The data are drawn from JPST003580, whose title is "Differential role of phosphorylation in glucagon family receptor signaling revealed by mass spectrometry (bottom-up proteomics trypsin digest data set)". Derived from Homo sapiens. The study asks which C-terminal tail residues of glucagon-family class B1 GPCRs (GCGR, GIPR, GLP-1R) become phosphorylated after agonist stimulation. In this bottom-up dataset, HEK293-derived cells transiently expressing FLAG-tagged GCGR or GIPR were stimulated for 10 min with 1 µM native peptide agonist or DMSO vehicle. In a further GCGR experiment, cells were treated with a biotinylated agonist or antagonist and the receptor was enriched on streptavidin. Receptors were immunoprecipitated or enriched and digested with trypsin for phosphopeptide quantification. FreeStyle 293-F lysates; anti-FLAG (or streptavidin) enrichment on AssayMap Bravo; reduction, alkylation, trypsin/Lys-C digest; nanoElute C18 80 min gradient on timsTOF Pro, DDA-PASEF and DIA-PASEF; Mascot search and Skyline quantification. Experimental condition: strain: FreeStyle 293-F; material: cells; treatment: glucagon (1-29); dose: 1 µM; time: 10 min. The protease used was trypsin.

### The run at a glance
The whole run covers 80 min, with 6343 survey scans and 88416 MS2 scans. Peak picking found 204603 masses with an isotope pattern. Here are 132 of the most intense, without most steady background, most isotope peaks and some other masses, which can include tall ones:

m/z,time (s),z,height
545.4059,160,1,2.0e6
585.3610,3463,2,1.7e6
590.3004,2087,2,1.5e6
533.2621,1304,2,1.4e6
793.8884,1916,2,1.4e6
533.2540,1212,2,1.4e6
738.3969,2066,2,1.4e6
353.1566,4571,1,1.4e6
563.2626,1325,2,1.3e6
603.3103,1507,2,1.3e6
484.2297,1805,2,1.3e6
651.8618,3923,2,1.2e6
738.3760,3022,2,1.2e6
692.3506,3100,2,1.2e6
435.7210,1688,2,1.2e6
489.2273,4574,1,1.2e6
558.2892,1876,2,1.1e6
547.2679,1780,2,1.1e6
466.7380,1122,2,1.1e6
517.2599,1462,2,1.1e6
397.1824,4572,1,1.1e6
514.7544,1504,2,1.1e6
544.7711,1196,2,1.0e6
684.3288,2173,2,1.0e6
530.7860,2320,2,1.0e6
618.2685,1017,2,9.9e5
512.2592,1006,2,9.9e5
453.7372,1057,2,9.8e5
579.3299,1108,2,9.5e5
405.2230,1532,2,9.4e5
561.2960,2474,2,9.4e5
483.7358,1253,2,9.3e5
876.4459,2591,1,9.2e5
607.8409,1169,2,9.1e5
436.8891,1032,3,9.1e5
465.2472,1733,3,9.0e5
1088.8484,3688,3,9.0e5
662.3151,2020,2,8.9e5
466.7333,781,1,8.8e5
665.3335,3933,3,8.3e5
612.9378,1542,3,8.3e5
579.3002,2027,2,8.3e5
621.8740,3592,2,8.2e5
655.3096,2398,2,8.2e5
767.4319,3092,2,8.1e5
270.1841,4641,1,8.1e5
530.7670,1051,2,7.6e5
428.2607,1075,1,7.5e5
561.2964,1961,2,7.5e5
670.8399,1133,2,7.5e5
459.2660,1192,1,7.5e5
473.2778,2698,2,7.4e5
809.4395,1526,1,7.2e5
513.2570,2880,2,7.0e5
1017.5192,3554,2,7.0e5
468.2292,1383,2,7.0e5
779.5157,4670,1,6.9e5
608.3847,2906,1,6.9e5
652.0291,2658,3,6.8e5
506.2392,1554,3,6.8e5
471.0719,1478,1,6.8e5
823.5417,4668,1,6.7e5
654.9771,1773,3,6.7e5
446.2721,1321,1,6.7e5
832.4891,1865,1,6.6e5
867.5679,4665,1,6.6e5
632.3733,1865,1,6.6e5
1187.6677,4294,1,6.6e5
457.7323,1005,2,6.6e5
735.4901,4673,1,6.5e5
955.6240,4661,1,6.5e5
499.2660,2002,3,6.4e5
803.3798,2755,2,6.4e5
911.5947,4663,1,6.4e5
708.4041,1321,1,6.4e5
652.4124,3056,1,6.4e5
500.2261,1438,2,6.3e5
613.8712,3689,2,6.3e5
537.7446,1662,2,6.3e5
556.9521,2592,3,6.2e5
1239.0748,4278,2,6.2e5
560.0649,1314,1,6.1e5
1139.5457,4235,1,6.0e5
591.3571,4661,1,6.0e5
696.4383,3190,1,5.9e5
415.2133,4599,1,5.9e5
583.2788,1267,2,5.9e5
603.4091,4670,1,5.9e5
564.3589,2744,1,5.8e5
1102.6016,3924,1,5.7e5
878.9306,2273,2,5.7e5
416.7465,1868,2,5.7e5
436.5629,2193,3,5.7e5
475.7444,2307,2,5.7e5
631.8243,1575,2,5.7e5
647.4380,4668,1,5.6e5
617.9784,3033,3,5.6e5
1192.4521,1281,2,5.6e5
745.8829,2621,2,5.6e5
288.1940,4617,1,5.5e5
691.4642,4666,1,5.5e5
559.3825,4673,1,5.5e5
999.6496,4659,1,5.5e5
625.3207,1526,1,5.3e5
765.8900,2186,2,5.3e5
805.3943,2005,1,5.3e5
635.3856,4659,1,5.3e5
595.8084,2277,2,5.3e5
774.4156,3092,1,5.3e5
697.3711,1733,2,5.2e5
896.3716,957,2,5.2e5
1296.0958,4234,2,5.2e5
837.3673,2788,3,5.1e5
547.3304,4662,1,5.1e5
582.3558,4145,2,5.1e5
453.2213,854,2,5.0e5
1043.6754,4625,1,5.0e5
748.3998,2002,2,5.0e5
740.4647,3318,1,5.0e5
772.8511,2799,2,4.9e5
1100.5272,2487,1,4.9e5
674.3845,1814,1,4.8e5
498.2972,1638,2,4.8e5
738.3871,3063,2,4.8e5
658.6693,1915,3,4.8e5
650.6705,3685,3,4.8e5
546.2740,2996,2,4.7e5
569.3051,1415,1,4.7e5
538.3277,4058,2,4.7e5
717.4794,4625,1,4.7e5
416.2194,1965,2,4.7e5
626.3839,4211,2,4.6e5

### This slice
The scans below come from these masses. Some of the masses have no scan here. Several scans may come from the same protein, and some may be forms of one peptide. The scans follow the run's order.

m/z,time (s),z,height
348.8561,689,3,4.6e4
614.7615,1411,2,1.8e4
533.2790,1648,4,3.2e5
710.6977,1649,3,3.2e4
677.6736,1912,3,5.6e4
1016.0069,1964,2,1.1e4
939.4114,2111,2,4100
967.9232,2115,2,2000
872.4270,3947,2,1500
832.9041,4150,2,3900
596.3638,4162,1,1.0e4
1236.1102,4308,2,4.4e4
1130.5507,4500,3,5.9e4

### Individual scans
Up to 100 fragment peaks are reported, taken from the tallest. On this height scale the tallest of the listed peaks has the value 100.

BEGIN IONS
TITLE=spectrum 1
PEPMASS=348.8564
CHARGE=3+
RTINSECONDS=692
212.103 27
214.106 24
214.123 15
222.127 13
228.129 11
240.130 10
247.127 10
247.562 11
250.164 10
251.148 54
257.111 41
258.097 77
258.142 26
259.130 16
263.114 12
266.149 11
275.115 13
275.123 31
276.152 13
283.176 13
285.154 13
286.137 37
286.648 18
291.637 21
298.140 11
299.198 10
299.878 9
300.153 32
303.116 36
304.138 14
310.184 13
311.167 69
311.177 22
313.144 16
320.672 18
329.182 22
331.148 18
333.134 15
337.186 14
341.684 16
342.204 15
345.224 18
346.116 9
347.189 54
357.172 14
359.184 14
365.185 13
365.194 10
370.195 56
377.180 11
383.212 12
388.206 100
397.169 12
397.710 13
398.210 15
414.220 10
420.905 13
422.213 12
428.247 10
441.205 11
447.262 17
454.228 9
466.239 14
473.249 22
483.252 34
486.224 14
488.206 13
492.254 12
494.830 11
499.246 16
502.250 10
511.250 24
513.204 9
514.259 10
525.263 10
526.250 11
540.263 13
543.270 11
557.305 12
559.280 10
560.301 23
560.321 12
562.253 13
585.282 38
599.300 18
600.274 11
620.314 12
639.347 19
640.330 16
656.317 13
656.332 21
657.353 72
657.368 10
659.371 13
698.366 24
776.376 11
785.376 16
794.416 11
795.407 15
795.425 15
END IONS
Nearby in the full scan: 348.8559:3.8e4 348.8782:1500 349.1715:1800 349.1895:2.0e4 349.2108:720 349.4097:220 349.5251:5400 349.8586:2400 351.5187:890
Fragment ions: 276.152 = y2 +EK; 347.189 = y3 +A; 560.301 = y5 +NV; 657.353 = y6 +P; 329.182 = y6++; 794.416 = y7 +H; 397.710 = y7++; 466.239 = y8++ +H; 251.148 = b2 +IH; 388.206 = b3 +H; 599.300 = b5 +PN; 300.153 = b5++; 698.366 = b6 +V; 258.142 = y2-H2O; 259.130 = y2-NH3; 428.247 = y4-H2O; 543.270 = y5-NH3; 639.347 = y6-H2O; 640.330 = y6-NH3; 320.672 = y6-NH3++; 370.195 = b3-H2O; 291.637 = b5-NH3++; 285.154 = int NVA; 311.167 = int PNV; 511.250 = int PNVAE
Interpretation: IHHPNVAEK (high)
Protein: Protease 1 (P15636, Achromobacter lyticus), a common contaminant

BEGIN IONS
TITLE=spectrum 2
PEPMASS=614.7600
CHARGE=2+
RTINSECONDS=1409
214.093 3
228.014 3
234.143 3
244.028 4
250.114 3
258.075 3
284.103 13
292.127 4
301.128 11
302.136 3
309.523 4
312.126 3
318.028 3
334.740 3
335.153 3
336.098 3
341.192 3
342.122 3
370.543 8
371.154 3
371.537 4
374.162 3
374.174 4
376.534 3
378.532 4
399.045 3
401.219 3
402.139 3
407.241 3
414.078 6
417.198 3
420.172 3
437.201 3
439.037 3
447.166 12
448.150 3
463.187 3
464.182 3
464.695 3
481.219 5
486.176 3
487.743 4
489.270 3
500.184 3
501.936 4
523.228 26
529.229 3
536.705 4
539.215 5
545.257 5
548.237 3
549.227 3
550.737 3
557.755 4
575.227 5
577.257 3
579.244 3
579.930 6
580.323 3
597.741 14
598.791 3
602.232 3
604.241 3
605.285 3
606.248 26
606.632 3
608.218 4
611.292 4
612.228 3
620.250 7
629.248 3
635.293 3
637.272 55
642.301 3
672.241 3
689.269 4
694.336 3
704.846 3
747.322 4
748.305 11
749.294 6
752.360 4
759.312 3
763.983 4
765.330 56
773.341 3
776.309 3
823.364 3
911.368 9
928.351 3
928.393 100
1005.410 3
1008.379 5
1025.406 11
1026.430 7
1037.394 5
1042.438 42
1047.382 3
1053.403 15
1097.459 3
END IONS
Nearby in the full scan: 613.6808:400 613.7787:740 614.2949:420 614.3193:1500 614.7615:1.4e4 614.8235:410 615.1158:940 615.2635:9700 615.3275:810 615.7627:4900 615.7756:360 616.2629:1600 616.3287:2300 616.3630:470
Fragment ions: 335.153 = y2 +C[Carbamidomethyl]R; 523.228 = y4 +ST; 637.272 = y5 +N; 765.330 = y6 +Q; 928.393 = y7 +Y; 464.695 = y7++; 1042.438 = y8 +N; 301.128 = b2 +WN; 620.250 = y5-NH3; 747.322 = y6-H2O; 748.305 = y6-NH3; 374.162 = y6-H2O++; 911.368 = y7-NH3; 1025.406 = y8-NH3; 284.103 = b2-NH3; 447.166 = b3-NH3; 575.227 = b4-NH3; 689.269 = b5-NH3; 606.248 = precursor-NH3++; 292.127 = int YQ
Interpretation: WNYQNSTC[Carbamidomethyl]R (high)
Protein: Protease 1 (P15636, Achromobacter lyticus), a common contaminant

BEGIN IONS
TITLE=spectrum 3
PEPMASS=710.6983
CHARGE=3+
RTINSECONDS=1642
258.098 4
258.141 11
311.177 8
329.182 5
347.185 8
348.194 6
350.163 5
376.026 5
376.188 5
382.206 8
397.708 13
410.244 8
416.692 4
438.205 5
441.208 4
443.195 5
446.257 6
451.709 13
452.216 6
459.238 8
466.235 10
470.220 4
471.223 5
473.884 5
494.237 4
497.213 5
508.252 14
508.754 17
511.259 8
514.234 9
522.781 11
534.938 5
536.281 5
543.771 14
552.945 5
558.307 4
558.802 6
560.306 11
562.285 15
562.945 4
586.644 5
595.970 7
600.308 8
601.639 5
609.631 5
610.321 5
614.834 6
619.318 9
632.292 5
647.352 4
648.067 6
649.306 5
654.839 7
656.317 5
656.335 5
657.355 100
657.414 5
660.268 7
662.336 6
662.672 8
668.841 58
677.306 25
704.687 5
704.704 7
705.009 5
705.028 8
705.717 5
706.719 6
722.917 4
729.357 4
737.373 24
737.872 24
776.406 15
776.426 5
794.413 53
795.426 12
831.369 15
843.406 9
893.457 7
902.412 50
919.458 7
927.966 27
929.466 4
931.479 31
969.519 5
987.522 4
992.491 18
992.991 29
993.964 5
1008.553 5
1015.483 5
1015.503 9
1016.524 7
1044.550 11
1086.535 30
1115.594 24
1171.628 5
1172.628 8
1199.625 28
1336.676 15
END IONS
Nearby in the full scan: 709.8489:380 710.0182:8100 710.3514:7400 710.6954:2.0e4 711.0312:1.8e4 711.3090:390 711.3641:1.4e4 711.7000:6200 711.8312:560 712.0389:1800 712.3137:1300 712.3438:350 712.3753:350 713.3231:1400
Against scan 1, this peptide measures about 1085.53 Da heavier. The peaks in common include that scan's y5, y6, y6++, y7, y7++ and y8++. Moved by the same mass: that scan's b2 to 1336.676 (b12 here).
Fragment ions: 446.257 = y4; 560.306 = y5 +N; 657.355 = y6 +P; 329.182 = y6++; 794.413 = y7 +H; 397.708 = y7++; 931.479 = y8 +H; 466.235 = y8++; 1044.550 = y9 +I; 522.781 = y9++; 1115.594 = y10 +A; 558.307 = y10++; 614.834 = y11++ +I; 514.234 = b4; 677.306 = b5 +Y; 831.369 = b7 +PG; 902.412 = b8 +A; 451.709 = b8++; 1015.503 = b9 +I; 508.252 = b9++; 1086.535 = b10 +A; 543.771 = b10++; 1199.625 = b11 +I; 600.308 = b11++; 1336.676 = b12 +H; 668.841 = b12++; 737.373 = b13++ +H; 927.966 = b17++; 992.491 = b18++ +E; 258.141 = y2-H2O; 776.406 = y7-H2O; 497.213 = b4-NH3; 660.268 = b5-NH3; 443.195 = b8-NH3++; 919.458 = b17-NH3++; 649.306 = a5; 1171.628 = a11; 704.704 = precursor-H2O+++; 705.028 = precursor-NH3+++; 382.206 = int PNVA; 508.754 = b9++ iso1; 737.872 = b13++ iso1; 992.991 = b18++ iso1
Interpretation: RDQNYPGAIAIHHPNVAEK (high)
Protein: Protease 1 (P15636, Achromobacter lyticus), a common contaminant

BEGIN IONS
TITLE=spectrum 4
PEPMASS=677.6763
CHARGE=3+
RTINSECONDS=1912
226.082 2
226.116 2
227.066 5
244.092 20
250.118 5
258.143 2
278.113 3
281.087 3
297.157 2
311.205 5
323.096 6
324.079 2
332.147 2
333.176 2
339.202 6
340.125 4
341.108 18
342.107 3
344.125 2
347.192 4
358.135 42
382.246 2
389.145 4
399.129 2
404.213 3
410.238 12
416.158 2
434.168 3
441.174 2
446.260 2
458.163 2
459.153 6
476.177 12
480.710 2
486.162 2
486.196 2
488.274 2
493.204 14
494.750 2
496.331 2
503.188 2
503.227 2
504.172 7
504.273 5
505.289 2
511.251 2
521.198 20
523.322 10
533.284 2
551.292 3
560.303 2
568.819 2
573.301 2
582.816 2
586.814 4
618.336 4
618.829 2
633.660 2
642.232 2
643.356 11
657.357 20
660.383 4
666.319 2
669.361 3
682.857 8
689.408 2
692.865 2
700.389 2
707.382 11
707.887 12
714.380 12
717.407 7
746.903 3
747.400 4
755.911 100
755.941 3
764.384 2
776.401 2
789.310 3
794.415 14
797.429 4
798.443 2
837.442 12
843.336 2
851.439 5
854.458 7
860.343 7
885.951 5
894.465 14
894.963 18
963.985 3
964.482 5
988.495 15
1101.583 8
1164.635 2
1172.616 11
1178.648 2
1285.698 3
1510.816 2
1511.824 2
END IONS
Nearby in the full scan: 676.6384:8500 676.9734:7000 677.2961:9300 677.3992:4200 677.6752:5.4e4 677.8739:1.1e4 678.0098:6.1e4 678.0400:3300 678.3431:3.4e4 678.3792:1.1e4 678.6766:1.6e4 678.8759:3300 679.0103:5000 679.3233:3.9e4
Compared with scan 3, this peptide measures about 99.07 Da lighter. Recurring here: scan 3's y4, y5, y6 and y7.
Fragment ions: 347.192 = y3 +AEK; 446.260 = y4 +V; 560.303 = y5 +N; 657.357 = y6 +P; 794.415 = y7 +H; 988.495 = y8 +H[Carbamidomethyl]; 494.750 = y8++; 1101.583 = y9 +I; 551.292 = y9++; 1172.616 = y10 +A; 586.814 = y10++; 1285.698 = y11 +I; 643.356 = y11++; 707.382 = y13++ +GA; 1510.816 = y14 +P; 755.911 = y14++; 837.442 = y15++ +Y; 894.465 = y16++ +N; 244.092 = b2 +DQ; 358.135 = b3 +N; 521.198 = b4 +Y; 258.143 = y2-H2O; 776.401 = y7-H2O; 746.903 = y14-H2O++; 747.400 = y14-NH3++; 885.951 = y16-NH3++; 226.082 = b2-H2O; 227.066 = b2-NH3; 340.125 = b3-H2O; 341.108 = b3-NH3; 503.188 = b4-H2O; 504.172 = b4-NH3; 493.204 = a4; 250.118 = int NY-CO; 278.113 = int NY; 332.147 = int H[Carbamidomethyl]H; 339.202 = int PGAI; 410.238 = int PGAIA; 503.227 = int QNYP; 511.251 = int PNVAE; 523.322 = int PGAIAI; 707.887 = y13++ iso1; 894.963 = y16++ iso1; 1511.824 = y14 iso1
Interpretation: DQNYPGAIAIH[Carbamidomethyl]HPNVAEK (medium); else DQNYPGAIAIHH[Carbamidomethyl]PNVAEK (very low)
These differ only in where the modification sits.
Protein: Protease 1 (P15636, Achromobacter lyticus), a common contaminant, if the peptide is right

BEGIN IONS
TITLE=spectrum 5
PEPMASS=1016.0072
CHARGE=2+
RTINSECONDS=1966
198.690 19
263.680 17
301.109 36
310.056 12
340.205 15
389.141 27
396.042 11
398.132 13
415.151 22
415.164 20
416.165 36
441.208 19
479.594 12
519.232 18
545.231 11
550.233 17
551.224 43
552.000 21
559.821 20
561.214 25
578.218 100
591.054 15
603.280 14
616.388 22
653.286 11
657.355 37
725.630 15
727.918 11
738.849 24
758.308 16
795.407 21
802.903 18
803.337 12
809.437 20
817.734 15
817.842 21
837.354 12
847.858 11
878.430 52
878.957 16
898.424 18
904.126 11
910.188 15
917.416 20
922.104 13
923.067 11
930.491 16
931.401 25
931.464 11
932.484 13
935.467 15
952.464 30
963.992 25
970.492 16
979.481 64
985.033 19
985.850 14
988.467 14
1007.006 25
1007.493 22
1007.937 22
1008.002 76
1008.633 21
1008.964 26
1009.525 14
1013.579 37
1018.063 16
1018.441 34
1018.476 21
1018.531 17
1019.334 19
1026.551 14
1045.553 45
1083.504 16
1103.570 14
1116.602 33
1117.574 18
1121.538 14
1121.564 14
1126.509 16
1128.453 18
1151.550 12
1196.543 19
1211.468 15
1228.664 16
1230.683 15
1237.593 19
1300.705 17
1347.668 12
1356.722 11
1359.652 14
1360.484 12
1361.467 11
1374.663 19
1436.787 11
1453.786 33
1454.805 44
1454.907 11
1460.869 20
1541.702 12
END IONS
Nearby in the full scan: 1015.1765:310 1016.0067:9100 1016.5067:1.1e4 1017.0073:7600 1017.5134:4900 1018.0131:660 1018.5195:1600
Against scan 3, the neutral mass is about 99.07 Da lighter. The peaks in common include that scan's y6 and y8. Moved by the same mass, divided by the ion's charge: that scan's b4 to 415.151 (b3 here), b8 to 803.337 (b7 here), b12 to 1237.593 (b11 here), b17++ to 878.430 (b16++ here).
Fragment ions: 657.355 = y6; 931.464 = y8 +HH; 1228.664 = y11 +IAI; 1356.722 = y13 +GA; 1453.786 = y14 +P; 301.109 = b2 +[Carbamidomethyl]-DQ; 415.151 = b3 +N; 578.218 = b4 +Y; 803.337 = b7 +PGA; 1237.593 = b11; 1374.663 = b12 +H; 878.430 = b16++; 1026.551 = y9-H2O; 1436.787 = y14-NH3; 398.132 = b3-NH3; 1083.504 = b10-NH3; 1007.006 = precursor-H2O++; 1007.493 = precursor-NH3++
Interpretation: [Carbamidomethyl]-DQNYPGAIAIHHPNVAEK (low)
Protein: Protease 1 (P15636, Achromobacter lyticus), a common contaminant, if the peptide is right

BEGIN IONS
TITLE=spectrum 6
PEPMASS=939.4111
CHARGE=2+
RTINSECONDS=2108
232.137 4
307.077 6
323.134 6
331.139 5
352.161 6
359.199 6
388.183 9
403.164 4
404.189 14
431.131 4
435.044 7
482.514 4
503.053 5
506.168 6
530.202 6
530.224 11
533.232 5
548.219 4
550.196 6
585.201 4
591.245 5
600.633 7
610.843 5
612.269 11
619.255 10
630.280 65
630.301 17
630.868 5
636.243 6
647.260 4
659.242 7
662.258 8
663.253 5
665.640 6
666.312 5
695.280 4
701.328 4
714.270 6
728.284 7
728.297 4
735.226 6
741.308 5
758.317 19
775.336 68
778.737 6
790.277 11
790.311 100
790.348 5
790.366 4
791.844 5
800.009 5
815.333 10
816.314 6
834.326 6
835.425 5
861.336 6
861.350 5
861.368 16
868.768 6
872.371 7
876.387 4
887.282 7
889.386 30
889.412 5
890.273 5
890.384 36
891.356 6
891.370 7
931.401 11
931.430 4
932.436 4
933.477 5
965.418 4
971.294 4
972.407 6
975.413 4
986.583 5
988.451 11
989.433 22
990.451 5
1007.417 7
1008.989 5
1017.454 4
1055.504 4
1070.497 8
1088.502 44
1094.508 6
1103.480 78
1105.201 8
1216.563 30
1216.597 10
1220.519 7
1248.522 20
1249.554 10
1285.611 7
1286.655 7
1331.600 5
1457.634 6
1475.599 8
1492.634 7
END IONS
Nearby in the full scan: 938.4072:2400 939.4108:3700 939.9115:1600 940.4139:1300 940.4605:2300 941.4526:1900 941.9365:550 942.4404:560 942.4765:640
Fragment ions: 232.137 = y2 +GR; 404.189 = y4 +GD; 533.232 = y5 +E; 630.280 = y6 +P; 790.311 = y7 +C[Carbamidomethyl]; 889.386 = y8 +V; 988.451 = y9 +V; 1103.480 = y10 +D; 1216.563 = y11 +I; 861.368 = y16++; 388.183 = b5; 548.219 = b6 +C[Carbamidomethyl]; 662.258 = b7 +N; 775.336 = b8 +I; 890.384 = b9 +D; 989.433 = b10 +V; 1088.502 = b11 +V; 1248.522 = b12 +C[Carbamidomethyl]; 612.269 = y6-H2O; 530.202 = b6-H2O; 758.317 = b8-NH3; 872.371 = b9-H2O; 972.407 = b10-NH3; 1070.497 = b11-H2O
Interpretation: GVSGSC[Carbamidomethyl]NIDVVC[Carbamidomethyl]PEGDGR (high)
Protein: Protease 1 (P15636, Achromobacter lyticus), a common contaminant

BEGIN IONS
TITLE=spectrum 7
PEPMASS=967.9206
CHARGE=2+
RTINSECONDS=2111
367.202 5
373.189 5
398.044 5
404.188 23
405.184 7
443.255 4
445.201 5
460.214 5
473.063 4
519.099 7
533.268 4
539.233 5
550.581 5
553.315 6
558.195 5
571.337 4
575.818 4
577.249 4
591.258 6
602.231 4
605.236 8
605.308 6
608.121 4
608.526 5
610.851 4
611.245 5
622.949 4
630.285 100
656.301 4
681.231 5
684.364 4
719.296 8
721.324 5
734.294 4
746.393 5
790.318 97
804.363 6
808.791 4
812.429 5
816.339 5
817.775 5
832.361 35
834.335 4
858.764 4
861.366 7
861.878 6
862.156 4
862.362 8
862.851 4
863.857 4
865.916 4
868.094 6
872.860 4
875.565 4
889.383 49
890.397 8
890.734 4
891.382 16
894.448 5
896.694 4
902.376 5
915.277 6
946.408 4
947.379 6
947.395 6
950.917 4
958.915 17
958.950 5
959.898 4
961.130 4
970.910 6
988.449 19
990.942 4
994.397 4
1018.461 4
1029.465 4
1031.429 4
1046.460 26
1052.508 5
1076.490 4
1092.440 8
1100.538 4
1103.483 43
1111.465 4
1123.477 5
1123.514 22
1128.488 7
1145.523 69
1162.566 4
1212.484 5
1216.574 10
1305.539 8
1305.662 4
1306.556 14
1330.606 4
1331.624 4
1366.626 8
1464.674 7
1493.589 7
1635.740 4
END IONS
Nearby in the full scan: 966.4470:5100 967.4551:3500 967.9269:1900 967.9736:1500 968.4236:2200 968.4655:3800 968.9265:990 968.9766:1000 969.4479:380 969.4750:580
Against scan 6, the neutral mass is about 57.02 Da heavier. Recurring here: scan 6's y4, y6, y7, y8, y9, y10, y11 and y16++. Shifted by that mass: that scan's b5 to 445.201, b6 to 605.236, b8 to 832.361, b9 to 947.395, b10 to 1046.460.
Fragment ions: 404.188 = y4; 630.285 = y6 +PE; 790.318 = y7 +C[Carbamidomethyl]; 889.383 = y8 +V; 988.449 = y9 +V; 1103.483 = y10 +D; 1216.574 = y11 +I; 1330.606 = y12 +N; 861.366 = y16++; 445.201 = b5; 605.236 = b6 +C[Carbamidomethyl]; 832.361 = b8 +NI; 947.395 = b9 +D; 1046.460 = b10 +V; 1145.523 = b11 +V; 1305.539 = b12 +C[Carbamidomethyl]; 902.376 = y17-NH3++; 1128.488 = b11-NH3; 804.363 = a8; 1018.461 = a10; 958.915 = precursor-H2O++
Interpretation: [Carbamidomethyl]-GVSGSC[Carbamidomethyl]NIDVVC[Carbamidomethyl]PEGDGR (medium)
Protein: Protease 1 (P15636, Achromobacter lyticus), a common contaminant, if the peptide is right

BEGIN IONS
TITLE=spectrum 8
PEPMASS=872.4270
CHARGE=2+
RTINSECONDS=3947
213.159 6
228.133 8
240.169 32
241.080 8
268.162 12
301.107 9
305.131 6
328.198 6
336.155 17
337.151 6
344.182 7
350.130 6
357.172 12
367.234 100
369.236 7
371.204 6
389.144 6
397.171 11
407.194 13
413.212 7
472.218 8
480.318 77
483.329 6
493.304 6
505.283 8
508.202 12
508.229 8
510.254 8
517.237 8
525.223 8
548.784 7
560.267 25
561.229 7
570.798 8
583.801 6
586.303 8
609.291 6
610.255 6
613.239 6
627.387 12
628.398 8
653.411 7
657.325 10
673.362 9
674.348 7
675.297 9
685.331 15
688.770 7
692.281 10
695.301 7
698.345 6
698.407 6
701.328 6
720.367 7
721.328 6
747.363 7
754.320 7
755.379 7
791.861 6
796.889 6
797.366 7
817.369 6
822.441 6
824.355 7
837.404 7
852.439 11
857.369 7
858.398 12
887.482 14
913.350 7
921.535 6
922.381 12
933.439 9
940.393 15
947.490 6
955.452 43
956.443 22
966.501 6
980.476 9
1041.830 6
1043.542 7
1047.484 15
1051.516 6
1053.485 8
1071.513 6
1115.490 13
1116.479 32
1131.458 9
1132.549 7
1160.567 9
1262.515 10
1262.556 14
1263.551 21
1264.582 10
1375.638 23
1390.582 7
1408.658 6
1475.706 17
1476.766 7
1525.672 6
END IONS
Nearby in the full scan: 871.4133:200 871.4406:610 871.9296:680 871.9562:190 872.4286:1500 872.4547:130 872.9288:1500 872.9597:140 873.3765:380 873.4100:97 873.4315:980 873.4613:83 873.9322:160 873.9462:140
Fragment ions: 560.267 = y5; 673.362 = y6 +L; 887.482 = y8 +TL; 336.155 = b3 +ATY; 407.194 = b4 +A; 857.369 = b8; 1071.513 = b10 +TL; 413.212 = y4-H2O; 1132.549 = y10-NH3; 692.281 = b7-H2O; 940.393 = b9-H2O; 1053.485 = b10-H2O
Interpretation: ATYATSDFTLLELNNA (medium)
Protein: Protease 1 (P15636, Achromobacter lyticus), a common contaminant, if the peptide is right

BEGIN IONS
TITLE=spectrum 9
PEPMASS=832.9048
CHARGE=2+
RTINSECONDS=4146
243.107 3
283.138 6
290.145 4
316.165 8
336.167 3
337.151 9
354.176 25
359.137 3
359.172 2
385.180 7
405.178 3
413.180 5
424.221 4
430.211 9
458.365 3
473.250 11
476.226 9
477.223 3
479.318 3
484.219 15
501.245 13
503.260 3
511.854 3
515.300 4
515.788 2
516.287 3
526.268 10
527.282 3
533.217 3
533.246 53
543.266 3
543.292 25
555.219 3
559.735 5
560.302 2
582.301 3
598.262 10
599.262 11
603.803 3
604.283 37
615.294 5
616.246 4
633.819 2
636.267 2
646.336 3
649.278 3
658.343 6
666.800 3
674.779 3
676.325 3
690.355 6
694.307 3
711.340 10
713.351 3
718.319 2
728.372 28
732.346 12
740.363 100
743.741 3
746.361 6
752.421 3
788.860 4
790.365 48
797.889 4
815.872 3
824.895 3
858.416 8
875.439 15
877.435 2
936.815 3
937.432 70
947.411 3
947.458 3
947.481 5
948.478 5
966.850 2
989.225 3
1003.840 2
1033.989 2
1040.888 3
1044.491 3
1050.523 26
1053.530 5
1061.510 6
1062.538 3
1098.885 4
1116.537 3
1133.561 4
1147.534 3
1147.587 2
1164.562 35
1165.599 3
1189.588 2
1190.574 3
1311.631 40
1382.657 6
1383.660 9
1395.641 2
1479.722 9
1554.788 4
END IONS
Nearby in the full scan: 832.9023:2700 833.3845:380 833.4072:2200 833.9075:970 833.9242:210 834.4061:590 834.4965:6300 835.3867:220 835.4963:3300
Fragment ions: 290.145 = y2 +DR; 476.226 = y3 +W; 533.246 = y4 +G; 604.283 = y5 +A; 790.365 = y6 +W; 937.432 = y7 +F; 1050.523 = y8 +L; 1164.562 = y9 +N; 1311.631 = y10 +F; 1382.657 = y11 +A; 1479.722 = y12 +P; 740.363 = y12++; 283.138 = b3 +ANP; 354.176 = b4 +A; 501.245 = b5 +F; 615.294 = b6 +N; 728.372 = b7 +L; 875.439 = b8 +F; 1061.510 = b9 +W; 1189.588 = b11 +AG; 1147.534 = y9-NH3; 788.860 = y13-NH3++; 336.167 = b4-H2O; 337.151 = b4-NH3; 484.219 = b5-NH3; 598.262 = b6-NH3; 711.340 = b7-NH3; 858.416 = b8-NH3; 1044.491 = b9-NH3; 473.250 = a5; 316.165 = int PAF; 359.137 = int GWD; 430.211 = int NPAF; 543.292 = int PAFNL; 1383.660 = y11 iso1
Interpretation: ANPAFNLFWAGWDR (high)
Protein: Protease 1 (P15636, Achromobacter lyticus), a common contaminant

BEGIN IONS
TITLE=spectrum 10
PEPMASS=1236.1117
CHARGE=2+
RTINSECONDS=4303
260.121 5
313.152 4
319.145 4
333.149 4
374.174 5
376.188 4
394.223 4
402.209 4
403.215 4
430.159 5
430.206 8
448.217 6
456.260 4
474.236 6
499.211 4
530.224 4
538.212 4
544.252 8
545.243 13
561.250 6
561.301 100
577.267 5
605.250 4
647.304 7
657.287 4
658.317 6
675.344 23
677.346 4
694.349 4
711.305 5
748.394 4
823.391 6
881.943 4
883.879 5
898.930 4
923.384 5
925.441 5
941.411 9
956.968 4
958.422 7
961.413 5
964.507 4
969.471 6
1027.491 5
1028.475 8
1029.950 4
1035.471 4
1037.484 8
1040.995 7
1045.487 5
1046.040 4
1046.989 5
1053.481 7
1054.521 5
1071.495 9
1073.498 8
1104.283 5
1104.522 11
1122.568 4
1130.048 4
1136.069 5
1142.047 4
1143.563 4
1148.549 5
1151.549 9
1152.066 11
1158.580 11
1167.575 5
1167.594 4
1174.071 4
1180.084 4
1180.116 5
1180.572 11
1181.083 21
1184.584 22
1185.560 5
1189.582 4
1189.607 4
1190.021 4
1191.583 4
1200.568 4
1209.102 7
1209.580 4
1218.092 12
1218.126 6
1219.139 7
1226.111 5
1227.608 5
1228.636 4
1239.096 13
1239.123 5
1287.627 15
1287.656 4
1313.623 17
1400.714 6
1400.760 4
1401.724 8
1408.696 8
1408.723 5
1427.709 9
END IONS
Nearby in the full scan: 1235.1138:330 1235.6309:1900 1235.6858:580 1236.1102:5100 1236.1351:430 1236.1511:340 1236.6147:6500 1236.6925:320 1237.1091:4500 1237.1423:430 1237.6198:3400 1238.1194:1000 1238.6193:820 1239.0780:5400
Fragment ions: 561.301 = y5; 675.344 = y6 +N; 1158.580 = y11; 1287.627 = y12 +E; 1400.714 = y13 +L; 958.422 = b9; 1071.495 = b10 +L; 1184.584 = b11 +L; 1313.623 = b12 +E; 376.188 = y3-NH3; 658.317 = y6-NH3; 1028.475 = y10-NH3; 577.267 = b6-H2O; 1053.481 = b10-H2O; 1408.696 = b13-H2O; 260.121 = int ATS; 430.206 = int NPAF; 1401.724 = y13 iso1
Interpretation: ATYATSDFTLLELNNAANPAFNL (fairly high)
Protein: Protease 1 (P15636, Achromobacter lyticus), a common contaminant

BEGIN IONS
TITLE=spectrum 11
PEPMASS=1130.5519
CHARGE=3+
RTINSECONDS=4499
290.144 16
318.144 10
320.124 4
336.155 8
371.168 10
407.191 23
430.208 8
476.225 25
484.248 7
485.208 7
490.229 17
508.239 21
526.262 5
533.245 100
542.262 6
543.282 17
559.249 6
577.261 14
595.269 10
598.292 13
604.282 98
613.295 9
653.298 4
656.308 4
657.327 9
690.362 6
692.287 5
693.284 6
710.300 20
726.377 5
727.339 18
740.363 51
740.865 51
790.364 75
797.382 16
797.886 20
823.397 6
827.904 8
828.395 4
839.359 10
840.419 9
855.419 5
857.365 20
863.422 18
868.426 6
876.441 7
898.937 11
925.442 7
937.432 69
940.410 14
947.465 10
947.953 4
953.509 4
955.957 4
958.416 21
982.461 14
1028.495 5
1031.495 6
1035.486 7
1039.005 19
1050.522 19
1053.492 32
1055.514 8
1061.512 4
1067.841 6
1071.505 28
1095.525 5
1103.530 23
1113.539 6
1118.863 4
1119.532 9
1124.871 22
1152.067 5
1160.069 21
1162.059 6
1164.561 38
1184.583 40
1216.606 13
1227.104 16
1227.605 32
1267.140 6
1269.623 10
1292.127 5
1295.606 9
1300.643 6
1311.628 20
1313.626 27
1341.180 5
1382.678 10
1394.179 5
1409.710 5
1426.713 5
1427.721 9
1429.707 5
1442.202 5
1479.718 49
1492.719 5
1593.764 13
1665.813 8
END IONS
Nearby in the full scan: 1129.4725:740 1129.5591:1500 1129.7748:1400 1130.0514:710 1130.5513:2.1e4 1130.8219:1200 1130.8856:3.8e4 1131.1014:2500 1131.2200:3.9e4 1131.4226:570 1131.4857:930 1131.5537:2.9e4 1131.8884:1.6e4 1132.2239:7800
Compared with scan 10, the neutral mass is about 918.43 Da heavier. The peaks in common include that scan's b9, b10, b11 and b12. Shifted by that mass: scan 10's y5 to 1479.718 (y12 here), y6 to 1593.764 (y13 here).
Fragment ions: 290.144 = y2 +DR; 476.225 = y3 +W; 533.245 = y4 +G; 604.282 = y5 +A; 790.364 = y6 +W; 937.432 = y7 +F; 1050.522 = y8 +L; 1164.561 = y9 +N; 1311.628 = y10 +F; 656.308 = y10++; 1382.678 = y11 +A; 1479.718 = y12 +P; 740.363 = y12++; 1593.764 = y13 +N; 797.382 = y13++; 868.426 = y15++ +AA; 925.442 = y16++ +N; 982.461 = y17++ +N; 1039.005 = y18++ +L; 1103.530 = y19++ +E; 1160.069 = y20++ +L; 1216.606 = y21++ +L; 1267.140 = y22++ +T; 336.155 = b3 +ATY; 407.191 = b4 +A; 508.239 = b5 +T; 595.269 = b6 +S; 710.300 = b7 +D; 857.365 = b8 +F; 958.416 = b9 +T; 1071.505 = b10 +L; 1184.583 = b11 +L; 1313.626 = b12 +E; 1426.713 = b13 +L; 318.144 = b3-H2O; 490.229 = b5-H2O; 577.261 = b6-H2O; 692.287 = b7-H2O; 839.359 = b8-H2O; 940.410 = b9-H2O; 1053.492 = b10-H2O; 1295.606 = b12-H2O; 1124.871 = precursor-NH3+++; 371.168 = int NNAA; 430.208 = int NPAF; 690.362 = int PAFNLF; 740.865 = y12++ iso1; 797.886 = y13++ iso1; 1427.721 = b13 iso1
Interpretation: ATYATSDFTLLELNNAANPAFNLFWAGWDR (high)
Protein: Protease 1 (P15636, Achromobacter lyticus), a common contaminant

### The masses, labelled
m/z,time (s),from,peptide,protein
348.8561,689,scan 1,IHHPNVAEK,"Protease 1 (P15636) of Achromobacter lyticus, a contaminant"
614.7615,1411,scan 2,WNYQNSTC[Carbamidomethyl]R,"Protease 1 (P15636) of Achromobacter lyticus, a contaminant"
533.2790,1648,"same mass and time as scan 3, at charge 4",RDQNYPGAIAIHHPNVAEK,"Protease 1 (P15636) of Achromobacter lyticus, a contaminant"
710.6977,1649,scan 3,RDQNYPGAIAIHHPNVAEK,"Protease 1 (P15636) of Achromobacter lyticus, a contaminant"
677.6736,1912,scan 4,DQNYPGAIAIH[Carbamidomethyl]HPNVAEK (uncertain),"Protease 1 (P15636) of Achromobacter lyticus, a contaminant, if the peptide is right"
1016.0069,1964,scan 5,[Carbamidomethyl]-DQNYPGAIAIHHPNVAEK (uncertain),"Protease 1 (P15636) of Achromobacter lyticus, a contaminant, if the peptide is right"
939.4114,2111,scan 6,GVSGSC[Carbamidomethyl]NIDVVC[Carbamidomethyl]PEGDGR,"Protease 1 (P15636) of Achromobacter lyticus, a contaminant"
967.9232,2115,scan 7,[Carbamidomethyl]-GVSGSC[Carbamidomethyl]NIDVVC[Carbamidomethyl]PEGDGR (uncertain),"Protease 1 (P15636) of Achromobacter lyticus, a contaminant, if the peptide is right"
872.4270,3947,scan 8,ATYATSDFTLLELNNA (uncertain),"Protease 1 (P15636) of Achromobacter lyticus, a contaminant, if the peptide is right"
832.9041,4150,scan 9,ANPAFNLFWAGWDR,"Protease 1 (P15636) of Achromobacter lyticus, a contaminant"
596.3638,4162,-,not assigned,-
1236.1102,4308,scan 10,ATYATSDFTLLELNNAANPAFNL,"Protease 1 (P15636) of Achromobacter lyticus, a contaminant"
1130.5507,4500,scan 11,ATYATSDFTLLELNNAANPAFNLFWAGWDR,"Protease 1 (P15636) of Achromobacter lyticus, a contaminant"

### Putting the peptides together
- Scans 1, 2, 3, 6, 9, 10 and 11: 7 peptides of Protease 1 (P15636, Achromobacter lyticus), a common contaminant. These scans cover residues 206-223, 278-286 and 312-360 of its 653 residues. Scans 4, 5, 7 and 8 may belong here too.